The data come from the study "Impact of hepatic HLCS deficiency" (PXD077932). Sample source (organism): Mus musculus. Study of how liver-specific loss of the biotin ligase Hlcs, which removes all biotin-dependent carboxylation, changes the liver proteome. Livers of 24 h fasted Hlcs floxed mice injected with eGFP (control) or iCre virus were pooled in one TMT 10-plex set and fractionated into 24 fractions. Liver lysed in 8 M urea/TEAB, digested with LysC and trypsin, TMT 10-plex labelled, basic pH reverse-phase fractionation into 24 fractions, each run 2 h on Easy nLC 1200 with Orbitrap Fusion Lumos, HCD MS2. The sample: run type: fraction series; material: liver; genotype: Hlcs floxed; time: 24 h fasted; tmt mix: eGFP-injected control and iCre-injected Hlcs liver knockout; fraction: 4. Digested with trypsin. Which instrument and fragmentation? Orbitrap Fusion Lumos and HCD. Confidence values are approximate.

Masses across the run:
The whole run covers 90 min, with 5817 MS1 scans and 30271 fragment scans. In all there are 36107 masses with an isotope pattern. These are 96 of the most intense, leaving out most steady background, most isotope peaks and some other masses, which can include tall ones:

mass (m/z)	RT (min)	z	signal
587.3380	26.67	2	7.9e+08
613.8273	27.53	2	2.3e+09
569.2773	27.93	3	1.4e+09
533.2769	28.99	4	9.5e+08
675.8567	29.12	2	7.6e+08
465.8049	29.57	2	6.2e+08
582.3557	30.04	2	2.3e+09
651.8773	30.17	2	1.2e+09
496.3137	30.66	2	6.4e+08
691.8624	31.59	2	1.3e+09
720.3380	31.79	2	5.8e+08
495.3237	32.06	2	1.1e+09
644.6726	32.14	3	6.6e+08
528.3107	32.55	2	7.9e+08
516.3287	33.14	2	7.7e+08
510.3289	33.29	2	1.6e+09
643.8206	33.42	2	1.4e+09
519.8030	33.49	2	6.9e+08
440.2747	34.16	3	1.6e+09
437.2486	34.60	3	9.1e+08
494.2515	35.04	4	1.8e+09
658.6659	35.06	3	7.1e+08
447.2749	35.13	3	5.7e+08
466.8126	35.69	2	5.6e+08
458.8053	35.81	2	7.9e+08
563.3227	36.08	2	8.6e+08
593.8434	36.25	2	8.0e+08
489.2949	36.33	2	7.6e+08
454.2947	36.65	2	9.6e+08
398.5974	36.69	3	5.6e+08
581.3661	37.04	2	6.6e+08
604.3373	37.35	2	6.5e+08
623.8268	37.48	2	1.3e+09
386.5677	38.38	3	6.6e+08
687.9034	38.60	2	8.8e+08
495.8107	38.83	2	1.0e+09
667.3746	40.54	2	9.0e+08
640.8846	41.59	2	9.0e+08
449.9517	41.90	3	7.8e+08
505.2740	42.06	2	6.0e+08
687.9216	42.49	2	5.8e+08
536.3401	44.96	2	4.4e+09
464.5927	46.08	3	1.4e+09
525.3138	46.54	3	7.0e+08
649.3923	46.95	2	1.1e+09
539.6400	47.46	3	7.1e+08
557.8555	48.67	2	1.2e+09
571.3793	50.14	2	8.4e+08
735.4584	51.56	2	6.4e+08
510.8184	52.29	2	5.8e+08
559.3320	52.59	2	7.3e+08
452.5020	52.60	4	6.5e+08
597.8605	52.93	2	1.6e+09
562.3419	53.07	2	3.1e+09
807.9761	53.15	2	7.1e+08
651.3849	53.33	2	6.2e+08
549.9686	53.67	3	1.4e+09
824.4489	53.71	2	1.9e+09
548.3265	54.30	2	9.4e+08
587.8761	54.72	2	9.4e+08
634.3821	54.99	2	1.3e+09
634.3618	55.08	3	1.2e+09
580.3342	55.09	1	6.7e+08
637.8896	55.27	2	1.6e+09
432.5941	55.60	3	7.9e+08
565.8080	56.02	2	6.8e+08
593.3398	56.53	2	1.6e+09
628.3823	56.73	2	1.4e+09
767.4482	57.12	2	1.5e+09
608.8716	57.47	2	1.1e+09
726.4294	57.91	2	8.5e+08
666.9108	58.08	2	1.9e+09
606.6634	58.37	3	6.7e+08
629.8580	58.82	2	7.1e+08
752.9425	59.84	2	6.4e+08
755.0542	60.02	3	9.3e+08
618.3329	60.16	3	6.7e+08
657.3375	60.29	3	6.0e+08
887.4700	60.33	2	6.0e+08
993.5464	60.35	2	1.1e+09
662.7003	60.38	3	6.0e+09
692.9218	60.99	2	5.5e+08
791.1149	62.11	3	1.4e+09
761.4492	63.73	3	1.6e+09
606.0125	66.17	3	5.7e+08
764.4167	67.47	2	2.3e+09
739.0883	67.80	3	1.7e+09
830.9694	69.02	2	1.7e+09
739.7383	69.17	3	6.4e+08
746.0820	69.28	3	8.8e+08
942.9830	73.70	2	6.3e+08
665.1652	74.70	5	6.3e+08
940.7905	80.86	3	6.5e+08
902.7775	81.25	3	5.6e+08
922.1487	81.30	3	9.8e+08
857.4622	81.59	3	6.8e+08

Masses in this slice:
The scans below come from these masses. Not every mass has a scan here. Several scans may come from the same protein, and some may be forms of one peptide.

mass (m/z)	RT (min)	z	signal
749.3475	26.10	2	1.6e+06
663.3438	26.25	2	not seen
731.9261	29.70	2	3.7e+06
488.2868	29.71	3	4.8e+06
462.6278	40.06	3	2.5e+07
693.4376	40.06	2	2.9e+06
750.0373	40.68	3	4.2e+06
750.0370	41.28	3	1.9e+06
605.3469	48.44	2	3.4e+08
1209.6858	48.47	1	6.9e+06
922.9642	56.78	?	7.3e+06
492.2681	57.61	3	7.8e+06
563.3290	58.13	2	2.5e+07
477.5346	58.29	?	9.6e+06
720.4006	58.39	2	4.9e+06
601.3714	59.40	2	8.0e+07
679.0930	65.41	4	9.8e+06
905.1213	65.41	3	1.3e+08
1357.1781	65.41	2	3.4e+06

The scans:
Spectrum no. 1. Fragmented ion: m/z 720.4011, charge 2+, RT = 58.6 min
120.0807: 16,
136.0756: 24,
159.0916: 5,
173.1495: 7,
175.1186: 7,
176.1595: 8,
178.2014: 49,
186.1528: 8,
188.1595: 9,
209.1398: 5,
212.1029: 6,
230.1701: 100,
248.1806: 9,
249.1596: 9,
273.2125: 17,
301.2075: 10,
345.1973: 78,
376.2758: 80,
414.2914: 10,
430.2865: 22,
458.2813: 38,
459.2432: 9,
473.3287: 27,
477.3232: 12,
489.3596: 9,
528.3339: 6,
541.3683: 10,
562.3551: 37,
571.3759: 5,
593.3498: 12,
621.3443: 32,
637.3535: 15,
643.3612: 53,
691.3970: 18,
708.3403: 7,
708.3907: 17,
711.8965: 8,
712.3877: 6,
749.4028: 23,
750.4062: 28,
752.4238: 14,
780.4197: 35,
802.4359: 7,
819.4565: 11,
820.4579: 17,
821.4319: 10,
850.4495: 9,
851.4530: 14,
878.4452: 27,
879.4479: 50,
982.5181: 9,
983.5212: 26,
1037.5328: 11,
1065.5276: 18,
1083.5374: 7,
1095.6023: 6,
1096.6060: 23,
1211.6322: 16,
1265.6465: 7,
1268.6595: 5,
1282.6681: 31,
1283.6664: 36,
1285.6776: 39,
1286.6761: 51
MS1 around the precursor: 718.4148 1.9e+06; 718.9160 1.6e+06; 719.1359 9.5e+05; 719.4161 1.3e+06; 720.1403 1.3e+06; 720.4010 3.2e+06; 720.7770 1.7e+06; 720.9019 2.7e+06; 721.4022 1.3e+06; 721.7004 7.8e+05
Shortlist:
1) (+229.16)-DLYQEWK(+229.16), probability 0.99
From: Kinesin family member 13B (Kif13b, A0A286YCV9)
Assignments:
y1 376.2758
y2 562.3551
y3 691.3970
y4 819.4565
y5 982.5181
y6 1095.6023
b1 345.1973
b2 458.2813
b3 621.3443
b4 749.4028
b5 878.4452
y4-NH3 802.4359
a2 430.2865
a3 593.3498
a5 850.4495
Imm-Y 136.0756
Imm-W 159.0916
tag ion 230.1701

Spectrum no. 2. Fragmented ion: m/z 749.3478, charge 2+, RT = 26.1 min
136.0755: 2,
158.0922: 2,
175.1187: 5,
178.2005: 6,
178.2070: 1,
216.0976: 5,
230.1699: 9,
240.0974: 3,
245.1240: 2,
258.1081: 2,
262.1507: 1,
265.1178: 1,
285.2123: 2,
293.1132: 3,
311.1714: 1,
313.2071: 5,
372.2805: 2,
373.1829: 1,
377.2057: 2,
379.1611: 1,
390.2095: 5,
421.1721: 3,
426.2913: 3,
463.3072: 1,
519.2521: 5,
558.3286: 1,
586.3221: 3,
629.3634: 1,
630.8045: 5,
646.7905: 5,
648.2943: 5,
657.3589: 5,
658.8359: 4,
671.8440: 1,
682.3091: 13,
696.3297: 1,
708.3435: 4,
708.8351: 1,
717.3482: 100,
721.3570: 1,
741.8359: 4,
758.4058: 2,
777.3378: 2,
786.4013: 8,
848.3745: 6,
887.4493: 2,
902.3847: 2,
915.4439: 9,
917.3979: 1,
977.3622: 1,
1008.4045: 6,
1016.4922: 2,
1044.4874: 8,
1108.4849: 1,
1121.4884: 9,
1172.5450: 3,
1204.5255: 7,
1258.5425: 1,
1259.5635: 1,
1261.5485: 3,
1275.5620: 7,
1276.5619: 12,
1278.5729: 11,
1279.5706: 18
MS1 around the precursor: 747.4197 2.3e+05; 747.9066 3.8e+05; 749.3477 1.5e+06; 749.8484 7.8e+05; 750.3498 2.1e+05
Shortlist:
1) (+229.16)-M(+15.99)LC(+57.02)AEEEQSR, probability 0.99
From: Growth factor receptor-bound protein 14 (Grb14, Q9JLM9)
Assignments:
y1 175.1187
y2 262.1507
y3 390.2095
y4 519.2521
y5 648.2943
y6 777.3378
y7 848.3745
y8 1008.4045
y9 1121.4884
b1 377.2057
b4 721.3570
b7 1108.4849
y1-NH3 158.0922
y2-NH3 245.1240
y3-NH3 373.1829
b2-CH4SO 426.2913
b3-CH4SO 586.3221
b4-CH4SO 657.3589
b5-CH4SO 786.4013
b6-CH4SO 915.4439
b7-CH4SO 1044.4874
b8-CH4SO 1172.5450
parent-CH4SO^2+ 717.3482
tag ion 230.1699

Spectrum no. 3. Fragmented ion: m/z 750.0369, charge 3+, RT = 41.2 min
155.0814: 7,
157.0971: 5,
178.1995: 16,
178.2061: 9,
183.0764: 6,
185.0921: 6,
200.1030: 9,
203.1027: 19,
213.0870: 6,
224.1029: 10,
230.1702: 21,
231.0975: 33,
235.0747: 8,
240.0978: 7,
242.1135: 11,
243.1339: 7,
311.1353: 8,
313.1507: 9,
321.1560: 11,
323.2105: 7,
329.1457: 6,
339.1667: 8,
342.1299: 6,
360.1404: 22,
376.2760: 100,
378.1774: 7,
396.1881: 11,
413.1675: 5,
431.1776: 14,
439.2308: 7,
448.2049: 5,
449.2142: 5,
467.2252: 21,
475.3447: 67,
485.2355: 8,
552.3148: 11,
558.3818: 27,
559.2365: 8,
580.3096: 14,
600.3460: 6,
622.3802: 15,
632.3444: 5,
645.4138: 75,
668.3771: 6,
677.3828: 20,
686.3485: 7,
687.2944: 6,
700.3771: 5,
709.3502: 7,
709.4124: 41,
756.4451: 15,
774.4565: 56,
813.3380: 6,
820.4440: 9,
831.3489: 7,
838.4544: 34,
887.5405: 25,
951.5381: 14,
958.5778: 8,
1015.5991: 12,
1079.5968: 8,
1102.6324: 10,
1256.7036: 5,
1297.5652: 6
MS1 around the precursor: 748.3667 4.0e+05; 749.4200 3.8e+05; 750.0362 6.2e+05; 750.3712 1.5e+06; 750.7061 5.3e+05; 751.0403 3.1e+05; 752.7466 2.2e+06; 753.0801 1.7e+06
Shortlist:
1) TEEAQQGSPGPSGALESM(+15.99)VK(+229.16), probability 0.99
From: Kinesin family member 13B (Kif13b, A0A286YCV9)
Assignments:
y1 376.2760
y2 475.3447
y3 622.3802
y4 709.4124
y5 838.4544
y6 951.5381
y8 1079.5968
y10^2+ 632.3444
b2 231.0975
b3 360.1404
b4 431.1776
b5 559.2365
b6 687.2944
b8 831.3489
b14 1297.5652
y3-CH4SO 558.3818
y4-CH4SO 645.4138
y5-CH4SO 774.4565
y5-H2O 820.4440
y6-CH4SO 887.5405
y7-CH4SO 958.5778
y8-CH4SO 1015.5991
y9-CH4SO 1102.6324
y10-CH4SO^2+ 600.3460
y11-CH4SO 1256.7036
y12-H2O^2+ 700.3771
b2-H2O 213.0870
b3-H2O 342.1299
b4-H2O 413.1675
b8-H2O 813.3380
a2 203.1027
int PG 155.0814
int SP-CO 157.0971
int SP 185.0921
int AQ 200.1030
int GSP-H2O 224.1029
int SM(+15.99) 235.0747
int GSP 242.1135
int LE 243.1339
int EAQ-H2O 311.1353
int PSGA 313.1507
int EAQ 329.1457
int SPGP 339.1667
int PGPSG 396.1881
int PGPSGA 467.2252
tag ion 230.1702

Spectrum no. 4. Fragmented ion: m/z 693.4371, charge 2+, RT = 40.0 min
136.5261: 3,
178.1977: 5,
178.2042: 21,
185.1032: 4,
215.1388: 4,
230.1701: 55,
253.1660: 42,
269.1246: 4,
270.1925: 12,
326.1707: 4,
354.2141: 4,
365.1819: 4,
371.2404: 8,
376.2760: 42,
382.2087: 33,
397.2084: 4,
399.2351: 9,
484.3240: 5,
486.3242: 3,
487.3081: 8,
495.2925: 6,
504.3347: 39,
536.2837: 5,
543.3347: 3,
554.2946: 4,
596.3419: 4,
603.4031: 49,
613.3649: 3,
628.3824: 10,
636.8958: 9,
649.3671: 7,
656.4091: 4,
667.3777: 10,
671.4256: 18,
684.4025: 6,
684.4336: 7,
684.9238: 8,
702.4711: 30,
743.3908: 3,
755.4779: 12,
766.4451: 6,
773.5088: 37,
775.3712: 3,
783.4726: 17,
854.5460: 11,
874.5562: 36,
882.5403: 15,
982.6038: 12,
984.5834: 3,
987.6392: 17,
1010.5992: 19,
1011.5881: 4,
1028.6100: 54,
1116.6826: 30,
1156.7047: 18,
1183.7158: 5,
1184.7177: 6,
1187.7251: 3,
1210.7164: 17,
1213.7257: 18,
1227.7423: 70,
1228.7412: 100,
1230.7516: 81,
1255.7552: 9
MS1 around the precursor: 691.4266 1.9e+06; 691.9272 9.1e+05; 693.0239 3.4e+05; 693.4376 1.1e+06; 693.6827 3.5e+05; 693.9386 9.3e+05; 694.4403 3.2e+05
Shortlist:
1) IRELTAVVQK(+229.16), probability 0.99
From: Small ribosomal subunit protein uS3 (Rps3, P62908)
Assignments:
y1 376.2760
y2 504.3347
y3 603.4031
y4 702.4711
y5 773.5088
y6 874.5562
y7 987.6392
y8 1116.6826
y9^2+ 636.8958
b2 270.1925
b3 399.2351
b5 613.3649
b6 684.4025
b7 783.4726
b8 882.5403
b9 1010.5992
y2-H2O 486.3242
y2-NH3 487.3081
y9-NH3 1255.7552
y9-NH3^2+ 628.3824
b2-NH3 253.1660
b3-NH3 382.2087
b4-NH3 495.2925
b5-NH3 596.3419
b6-NH3 667.3777
b7-NH3 766.4451
a3 371.2404
a6 656.4091
a7 755.4779
a8 854.5460
a9 982.6038
parent-H2O^2+ 684.4336
parent-NH3^2+ 684.9238
int LT 215.1388
tag ion 230.1701

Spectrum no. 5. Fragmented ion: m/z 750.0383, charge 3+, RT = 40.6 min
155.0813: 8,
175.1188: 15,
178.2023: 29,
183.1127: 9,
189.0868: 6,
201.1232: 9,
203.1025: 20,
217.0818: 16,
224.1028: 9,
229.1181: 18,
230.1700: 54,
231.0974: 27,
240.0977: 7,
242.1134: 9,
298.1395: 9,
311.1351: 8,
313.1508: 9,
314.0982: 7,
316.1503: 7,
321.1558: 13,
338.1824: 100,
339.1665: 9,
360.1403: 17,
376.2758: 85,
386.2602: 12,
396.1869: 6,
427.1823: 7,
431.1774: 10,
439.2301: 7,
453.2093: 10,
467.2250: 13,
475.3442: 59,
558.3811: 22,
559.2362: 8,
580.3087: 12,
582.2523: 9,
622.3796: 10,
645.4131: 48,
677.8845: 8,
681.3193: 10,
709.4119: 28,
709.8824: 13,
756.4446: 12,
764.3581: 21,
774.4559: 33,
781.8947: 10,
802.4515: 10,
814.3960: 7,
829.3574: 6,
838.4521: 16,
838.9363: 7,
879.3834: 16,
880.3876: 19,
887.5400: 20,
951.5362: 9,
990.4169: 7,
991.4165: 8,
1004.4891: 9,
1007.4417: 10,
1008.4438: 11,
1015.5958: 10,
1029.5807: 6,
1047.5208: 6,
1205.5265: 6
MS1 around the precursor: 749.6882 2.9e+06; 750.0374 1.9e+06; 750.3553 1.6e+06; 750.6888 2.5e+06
The same precursor as scan 3. Recurring here: that scan's b4, b5, y1, y2, y3, y4, y5 and y6.
Shortlist:
1) TEEAQQGSPGPSGALESM(+15.99)VK(+229.16), probability 0.99
From: Kinesin family member 13B (Kif13b, A0A286YCV9)
Assignments:
y1 376.2758
y2 475.3442
y3 622.3796
y4 709.4119
y5 838.4521
y6 951.5362
b2 231.0974
b3 360.1403
b4 431.1774
b5 559.2362
y3-CH4SO 558.3811
y4-CH4SO 645.4131
y5-CH4SO 774.4559
y6-CH4SO 887.5400
y8-CH4SO 1015.5958
a2 203.1025
int GSP-H2O 224.1028
int GSP 242.1134
int PSGA 313.1508
int SPGP 339.1665
int PGPSG 396.1869
int PGPSGA 467.2250
tag ion 230.1700

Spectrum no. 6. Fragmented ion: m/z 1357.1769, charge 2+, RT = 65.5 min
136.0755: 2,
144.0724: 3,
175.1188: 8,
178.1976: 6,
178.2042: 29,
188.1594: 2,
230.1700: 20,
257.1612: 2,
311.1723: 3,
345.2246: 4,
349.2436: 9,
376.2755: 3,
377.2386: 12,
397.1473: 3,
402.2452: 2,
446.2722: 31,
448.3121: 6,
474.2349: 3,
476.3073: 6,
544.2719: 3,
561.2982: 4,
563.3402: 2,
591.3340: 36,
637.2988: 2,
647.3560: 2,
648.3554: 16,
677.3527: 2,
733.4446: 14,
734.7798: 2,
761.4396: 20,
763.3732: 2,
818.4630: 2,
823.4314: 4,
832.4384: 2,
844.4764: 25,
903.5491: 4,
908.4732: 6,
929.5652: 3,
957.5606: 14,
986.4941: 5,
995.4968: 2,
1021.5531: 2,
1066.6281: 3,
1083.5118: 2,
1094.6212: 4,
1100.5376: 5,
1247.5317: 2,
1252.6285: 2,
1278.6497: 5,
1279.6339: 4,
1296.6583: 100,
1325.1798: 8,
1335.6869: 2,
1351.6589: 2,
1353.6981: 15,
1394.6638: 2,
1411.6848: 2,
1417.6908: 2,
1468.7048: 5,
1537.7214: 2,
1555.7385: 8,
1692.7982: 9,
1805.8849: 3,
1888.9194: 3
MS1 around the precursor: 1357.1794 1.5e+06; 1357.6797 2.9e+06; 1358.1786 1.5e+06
Shortlist:
1) (+229.16)-FVDGLM(+15.99)IHSGDPVNYYVDTAVR, probability 0.99
From: Small ribosomal subunit protein uS3 (Rps3, P62908)
Assignments:
y1 175.1188
y3 345.2246
y4 446.2722
y5 561.2982
y7 823.4314
y8 986.4941
y9 1100.5376
y11 1296.6583
y12 1411.6848
y13 1468.7048
y14 1555.7385
y15 1692.7982
y16 1805.8849
b1 377.2386
b2 476.3073
b3 591.3340
b4 648.3554
b5 761.4396
b6 908.4732
b7 1021.5531
b11 1417.6908
y2-NH3 257.1612
y5-NH3 544.2719
y9-NH3 1083.5118
y11-H2O 1278.6497
y11-NH3 1279.6339
y12-NH3 1394.6638
y14-H2O 1537.7214
y17-CH4SO 1888.9194
b6-CH4SO 844.4764
b7-CH4SO 957.5606
b8-CH4SO 1094.6212
b11-CH4SO 1353.6981
a1 349.2436
a2 448.3121
a3 563.3402
a5 733.4446
parent-CH4SO^2+ 1325.1798
int PVN 311.1723
int HSGD 397.1473
int PVNY 474.2349
int PVNYY 637.2988
Imm-Y 136.0755
tag ion 230.1700

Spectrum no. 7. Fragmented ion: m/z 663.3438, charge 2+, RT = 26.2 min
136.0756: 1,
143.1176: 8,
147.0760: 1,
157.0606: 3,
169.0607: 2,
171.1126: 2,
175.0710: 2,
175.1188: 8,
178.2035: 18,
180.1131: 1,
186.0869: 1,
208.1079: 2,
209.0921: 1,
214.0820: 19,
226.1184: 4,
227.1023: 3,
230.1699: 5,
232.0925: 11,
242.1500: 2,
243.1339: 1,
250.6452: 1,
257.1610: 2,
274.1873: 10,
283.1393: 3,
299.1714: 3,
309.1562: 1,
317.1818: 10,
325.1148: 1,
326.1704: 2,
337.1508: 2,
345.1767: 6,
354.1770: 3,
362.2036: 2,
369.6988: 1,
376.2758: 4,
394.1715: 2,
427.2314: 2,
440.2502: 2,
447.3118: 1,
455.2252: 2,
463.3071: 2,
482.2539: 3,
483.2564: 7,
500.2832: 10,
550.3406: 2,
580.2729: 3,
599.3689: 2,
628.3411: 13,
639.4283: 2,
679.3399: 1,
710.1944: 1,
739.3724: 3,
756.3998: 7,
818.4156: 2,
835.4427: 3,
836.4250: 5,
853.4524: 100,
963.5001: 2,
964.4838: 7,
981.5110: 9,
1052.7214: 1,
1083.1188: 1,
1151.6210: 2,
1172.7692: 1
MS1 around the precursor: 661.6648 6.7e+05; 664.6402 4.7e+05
Shortlist:
1) SSGLQPQGAPEVR, probability 0.99
From: Kinesin family member 13B (Kif13b, A0A286YCV9)
Assignments:
y1 175.1188
y2 274.1873
y4 500.2832
y6 628.3411
y7 756.3998
y8 853.4524
y8^2+ 427.2314
y9 981.5110
y11 1151.6210
b2 175.0710
b3 232.0925
b4 345.1767
y2-NH3 257.1610
y4-NH3 483.2564
y7-NH3 739.3724
y7-H2O^2+ 369.6988
y8-H2O 835.4427
y8-NH3 836.4250
y9-H2O 963.5001
y9-NH3 964.4838
y9-H2O^2+ 482.2539
b2-H2O 157.0606
b3-H2O 214.0820
b5-H2O 455.2252
a2 147.0760
a4 317.1818
int GL-CO 143.1176
int GL 171.1126
int QG 186.0869
int PE-H2O 209.0921
int QP 226.1184
int PE 227.1023
int LQ 242.1500
int PQG 283.1393
int GLQ 299.1714
int PEV 326.1704
int QPQ 354.1770
int PQGAPE 580.2729

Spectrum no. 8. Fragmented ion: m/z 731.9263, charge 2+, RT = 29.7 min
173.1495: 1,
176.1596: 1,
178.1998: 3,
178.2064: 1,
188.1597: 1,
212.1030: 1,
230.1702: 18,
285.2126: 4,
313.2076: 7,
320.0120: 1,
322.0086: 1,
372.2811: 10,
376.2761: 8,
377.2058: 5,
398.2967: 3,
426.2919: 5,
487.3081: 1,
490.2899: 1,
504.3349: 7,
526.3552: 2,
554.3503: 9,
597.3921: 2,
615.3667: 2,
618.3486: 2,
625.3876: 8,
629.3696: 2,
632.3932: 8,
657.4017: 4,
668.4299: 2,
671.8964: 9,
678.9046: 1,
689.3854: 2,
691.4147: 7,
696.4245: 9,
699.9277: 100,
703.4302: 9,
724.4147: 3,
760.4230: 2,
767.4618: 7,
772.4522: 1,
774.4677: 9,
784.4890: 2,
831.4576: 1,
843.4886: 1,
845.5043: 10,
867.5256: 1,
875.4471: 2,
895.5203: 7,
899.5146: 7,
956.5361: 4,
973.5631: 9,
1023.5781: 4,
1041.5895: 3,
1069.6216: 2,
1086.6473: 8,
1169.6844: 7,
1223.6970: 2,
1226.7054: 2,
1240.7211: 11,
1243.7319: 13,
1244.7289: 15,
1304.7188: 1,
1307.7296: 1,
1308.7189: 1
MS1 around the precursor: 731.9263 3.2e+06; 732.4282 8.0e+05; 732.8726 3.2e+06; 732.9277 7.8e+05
Shortlist:
1) (+229.16)-M(+15.99)IQAAAQQK(+229.16), probability 0.99
From: Sedoheptulokinase (Shpk, Q9D5J6)
Assignments:
y1 376.2761
y2 504.3349
y3 632.3932
y4 703.4302
y5 774.4677
y6 845.5043
y7 973.5631
y8 1086.6473
b1 377.2058
b2 490.2899
b3 618.3486
b4 689.3854
b5 760.4230
b6 831.4576
y2-NH3 487.3081
y3-NH3 615.3667
y7-NH3 956.5361
y8-NH3 1069.6216
b2-CH4SO 426.2919
b3-CH4SO 554.3503
b4-CH4SO 625.3876
b5-CH4SO 696.4245
b6-CH4SO 767.4618
b7-CH4SO 895.5203
b8-CH4SO 1023.5781
parent-CH4SO^2+ 699.9277
tag ion 230.1702

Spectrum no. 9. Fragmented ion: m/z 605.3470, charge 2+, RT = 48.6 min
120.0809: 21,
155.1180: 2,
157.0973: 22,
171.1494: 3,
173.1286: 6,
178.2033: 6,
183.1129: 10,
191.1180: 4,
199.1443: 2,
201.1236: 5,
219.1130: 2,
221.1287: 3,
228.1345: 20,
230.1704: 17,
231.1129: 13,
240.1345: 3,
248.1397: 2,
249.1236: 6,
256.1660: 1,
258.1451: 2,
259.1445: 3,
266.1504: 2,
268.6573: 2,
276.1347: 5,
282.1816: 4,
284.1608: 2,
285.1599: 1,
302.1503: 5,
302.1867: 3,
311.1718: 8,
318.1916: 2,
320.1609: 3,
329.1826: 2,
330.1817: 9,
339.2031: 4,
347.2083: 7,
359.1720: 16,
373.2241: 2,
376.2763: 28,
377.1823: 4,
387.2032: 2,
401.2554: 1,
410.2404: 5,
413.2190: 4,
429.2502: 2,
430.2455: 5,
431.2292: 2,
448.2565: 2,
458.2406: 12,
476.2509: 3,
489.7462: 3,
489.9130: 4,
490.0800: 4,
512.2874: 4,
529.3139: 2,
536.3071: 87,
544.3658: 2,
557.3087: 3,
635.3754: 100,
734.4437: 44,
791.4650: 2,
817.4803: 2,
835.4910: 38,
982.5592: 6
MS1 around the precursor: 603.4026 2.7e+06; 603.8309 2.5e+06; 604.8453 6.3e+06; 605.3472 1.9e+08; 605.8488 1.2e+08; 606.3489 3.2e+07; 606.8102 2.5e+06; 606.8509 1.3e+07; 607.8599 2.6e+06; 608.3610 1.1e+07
Shortlist:
1) VGAFTVVC(+57.02)K(+229.16), probability 0.99
From: Aspartate aminotransferase, mitochondrial (Got2, P05202)
Assignments:
y1 376.2763
y2 536.3071
y3 635.3754
y4 734.4437
y5 835.4910
y6 982.5592
b2 157.0973
b3 228.1345
b5 476.2509
y5-H2O 817.4803
b5-H2O 458.2406
b6-H2O 557.3087
a5 448.2565
int VV-CO 171.1494
int TV-CO 173.1286
int TV-H2O 183.1129
int AF-CO 191.1180
int VV 199.1443
int TV 201.1236
int AF 219.1130
int FT-CO 221.1287
int FT-H2O 231.1129
int FT 249.1236
int GAF 276.1347
int AFT-H2O 302.1503
int AFT 320.1609
int VVC(+57.02) 359.1720
int GAFT 377.1823
Imm-F 120.0809
tag ion 230.1704

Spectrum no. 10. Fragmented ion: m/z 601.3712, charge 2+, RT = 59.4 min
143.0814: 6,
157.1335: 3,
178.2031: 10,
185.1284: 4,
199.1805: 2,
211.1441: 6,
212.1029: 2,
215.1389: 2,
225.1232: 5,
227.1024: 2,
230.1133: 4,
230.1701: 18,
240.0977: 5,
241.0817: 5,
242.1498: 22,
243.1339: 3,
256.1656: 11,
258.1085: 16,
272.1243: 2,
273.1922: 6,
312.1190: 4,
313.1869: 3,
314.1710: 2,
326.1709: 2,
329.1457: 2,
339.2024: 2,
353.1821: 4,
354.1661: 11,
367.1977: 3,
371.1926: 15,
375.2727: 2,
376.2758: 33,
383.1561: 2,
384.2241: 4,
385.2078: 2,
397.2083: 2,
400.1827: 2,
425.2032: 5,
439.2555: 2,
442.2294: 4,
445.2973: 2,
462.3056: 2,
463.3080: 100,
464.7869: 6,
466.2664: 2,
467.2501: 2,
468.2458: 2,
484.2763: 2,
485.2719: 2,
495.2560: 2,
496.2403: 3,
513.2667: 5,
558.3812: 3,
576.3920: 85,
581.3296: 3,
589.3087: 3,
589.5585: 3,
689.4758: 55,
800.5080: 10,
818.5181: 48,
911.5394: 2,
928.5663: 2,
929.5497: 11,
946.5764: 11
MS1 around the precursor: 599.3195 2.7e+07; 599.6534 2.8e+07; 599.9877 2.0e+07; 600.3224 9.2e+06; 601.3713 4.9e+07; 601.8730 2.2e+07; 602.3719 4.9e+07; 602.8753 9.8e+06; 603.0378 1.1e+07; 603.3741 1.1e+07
Shortlist:
1) AALQELLSK(+229.16), probability 0.99
From: Small ribosomal subunit protein eS25 (Rps25, P62852)
Assignments:
y1 376.2758
y2 463.3080
y3 576.3920
y4 689.4758
y5 818.5181
y6 946.5764
b2 143.0814
b3 256.1656
b4 384.2241
b5 513.2667
y2-H2O 445.2973
y3-H2O 558.3812
y5-H2O 800.5080
y6-H2O 928.5663
y6-NH3 929.5497
y6-H2O^2+ 464.7869
b4-NH3 367.1977
b5-H2O 495.2560
b5-NH3 496.2403
a5 485.2719
int AL-CO 157.1335
int AL 185.1284
int EL-CO 215.1389
int EL-H2O 225.1232
int QE-CO 230.1133
int QE-H2O 240.0977
int LQ 242.1498
int EL 243.1339
int QE 258.1085
int ALQ 313.1869
int LQE-H2O 353.1821
int LQE 371.1926
int ALQE 442.2294
int LQEL 484.2763
tag ion 230.1701

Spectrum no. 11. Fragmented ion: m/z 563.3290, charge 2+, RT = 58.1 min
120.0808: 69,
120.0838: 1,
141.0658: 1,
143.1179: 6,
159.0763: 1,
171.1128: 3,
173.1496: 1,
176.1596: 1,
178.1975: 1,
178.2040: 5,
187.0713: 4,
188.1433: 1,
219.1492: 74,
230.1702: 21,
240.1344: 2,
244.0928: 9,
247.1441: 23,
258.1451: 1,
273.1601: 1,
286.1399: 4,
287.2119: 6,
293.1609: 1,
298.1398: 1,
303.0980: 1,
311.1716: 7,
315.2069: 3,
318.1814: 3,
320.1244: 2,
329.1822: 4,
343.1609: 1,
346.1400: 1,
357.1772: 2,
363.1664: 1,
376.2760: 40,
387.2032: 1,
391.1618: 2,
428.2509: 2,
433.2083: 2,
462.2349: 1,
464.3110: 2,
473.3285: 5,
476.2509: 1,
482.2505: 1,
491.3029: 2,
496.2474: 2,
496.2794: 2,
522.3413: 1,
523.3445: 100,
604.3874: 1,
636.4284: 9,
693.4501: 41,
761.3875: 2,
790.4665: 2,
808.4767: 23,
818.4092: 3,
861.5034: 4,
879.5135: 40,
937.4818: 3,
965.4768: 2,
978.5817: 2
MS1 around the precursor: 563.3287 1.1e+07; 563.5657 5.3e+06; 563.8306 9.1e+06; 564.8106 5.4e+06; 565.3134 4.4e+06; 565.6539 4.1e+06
Shortlist:
1) FVADGIFK(+229.16), probability 0.99
From: Small ribosomal subunit protein uS3 (Rps3, P62908)
Assignments:
y1 376.2760
y2 523.3445
y3 636.4284
y4 693.4501
y5 808.4767
y6 879.5135
y7 978.5817
b2 247.1441
b3 318.1814
b4 433.2083
y5-H2O 790.4665
y6-H2O 861.5034
a2 219.1492
int VA-CO 143.1179
int AD-CO 159.0763
int VA 171.1128
int AD 187.0713
int ADG 244.0928
int VAD 286.1399
int VADG 343.1609
int ADGI 357.1772
Imm-F 120.0808
tag ion 230.1702

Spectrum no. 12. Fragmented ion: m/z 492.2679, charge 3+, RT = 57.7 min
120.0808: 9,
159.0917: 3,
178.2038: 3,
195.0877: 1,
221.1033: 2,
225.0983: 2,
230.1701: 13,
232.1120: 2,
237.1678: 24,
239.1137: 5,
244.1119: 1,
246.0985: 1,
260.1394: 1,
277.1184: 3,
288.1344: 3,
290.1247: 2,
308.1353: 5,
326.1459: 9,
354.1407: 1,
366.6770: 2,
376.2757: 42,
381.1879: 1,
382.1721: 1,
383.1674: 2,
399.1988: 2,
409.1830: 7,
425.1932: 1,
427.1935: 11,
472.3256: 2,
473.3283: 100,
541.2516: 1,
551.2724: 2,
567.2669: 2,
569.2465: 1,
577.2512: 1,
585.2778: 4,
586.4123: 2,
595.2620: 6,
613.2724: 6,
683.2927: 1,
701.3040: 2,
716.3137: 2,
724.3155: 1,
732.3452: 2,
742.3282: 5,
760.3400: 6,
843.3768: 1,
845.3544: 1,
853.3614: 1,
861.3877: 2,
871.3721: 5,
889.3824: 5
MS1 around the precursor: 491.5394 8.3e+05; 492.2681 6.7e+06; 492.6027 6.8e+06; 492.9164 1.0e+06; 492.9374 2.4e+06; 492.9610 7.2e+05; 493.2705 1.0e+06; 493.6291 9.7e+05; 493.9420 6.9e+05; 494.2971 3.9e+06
Shortlist:
1) TSHTWFEIPK(+229.16), probability 0.98
From: Sedoheptulokinase (Shpk, Q9D5J6)
Assignments:
y1 376.2757
y2 473.3283
y2^2+ 237.1678
y3 586.4123
b3 326.1459
b4 427.1935
b5 613.2724
b6 760.3400
b7 889.3824
b3-H2O 308.1353
b4-H2O 409.1830
b5-H2O 595.2620
b6-H2O 742.3282
b7-H2O 871.3721
a4 399.1988
a5 585.2778
a6 732.3452
a7 861.3877
int HT-H2O 221.1033
int SH 225.0983
int HT 239.1137
int TW-CO 260.1394
int FE 277.1184
int TW 288.1344
int HTW 425.1932
Imm-F 120.0808
Imm-W 159.0917
tag ion 230.1701

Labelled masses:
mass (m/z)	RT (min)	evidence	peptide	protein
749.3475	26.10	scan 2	(+229.16)-M(+15.99)LC(+57.02)AEEEQSR	Grb14
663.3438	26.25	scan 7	SSGLQPQGAPEVR	Kif13b
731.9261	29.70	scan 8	(+229.16)-M(+15.99)IQAAAQQK(+229.16)	Shpk
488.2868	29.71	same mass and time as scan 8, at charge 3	(+229.16)-M(+15.99)IQAAAQQK(+229.16)	Shpk
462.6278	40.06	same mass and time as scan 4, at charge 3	IRELTAVVQK(+229.16)	Rps3
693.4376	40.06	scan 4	IRELTAVVQK(+229.16)	Rps3
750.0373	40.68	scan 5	TEEAQQGSPGPSGALESM(+15.99)VK(+229.16)	Kif13b
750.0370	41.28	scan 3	TEEAQQGSPGPSGALESM(+15.99)VK(+229.16)	Kif13b
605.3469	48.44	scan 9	VGAFTVVC(+57.02)K(+229.16)	Got2
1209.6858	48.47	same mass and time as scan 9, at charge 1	VGAFTVVC(+57.02)K(+229.16)	Got2
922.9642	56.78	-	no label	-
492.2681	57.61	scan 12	TSHTWFEIPK(+229.16)	Shpk
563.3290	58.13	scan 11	FVADGIFK(+229.16)	Rps3
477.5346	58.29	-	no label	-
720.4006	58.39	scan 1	(+229.16)-DLYQEWK(+229.16)	Kif13b
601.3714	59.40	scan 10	AALQELLSK(+229.16)	Rps25
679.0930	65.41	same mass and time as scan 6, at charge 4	(+229.16)-FVDGLM(+15.99)IHSGDPVNYYVDTAVR	Rps3
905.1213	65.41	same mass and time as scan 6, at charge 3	(+229.16)-FVDGLM(+15.99)IHSGDPVNYYVDTAVR	Rps3
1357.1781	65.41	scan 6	(+229.16)-FVDGLM(+15.99)IHSGDPVNYYVDTAVR	Rps3

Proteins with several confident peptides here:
- Scans 1, 3, 5 and 7: 3 peptides of Kinesin family member 13B (Kif13b, A0A286YCV9). These scans cover residues 765-771, 1505-1524 and 1798-1810 of its 1847 residues.
- Scans 4, 6 and 11: 3 peptides of Small ribosomal subunit protein uS3 (Rps3, P62908). These scans cover residues 11-18, 66-75 and 152-173 of its 243 residues.
- Scans 8 and 12: 2 peptides of Sedoheptulokinase (Shpk, Q9D5J6). These scans cover residues 238-247 and 352-360 of its 476 residues.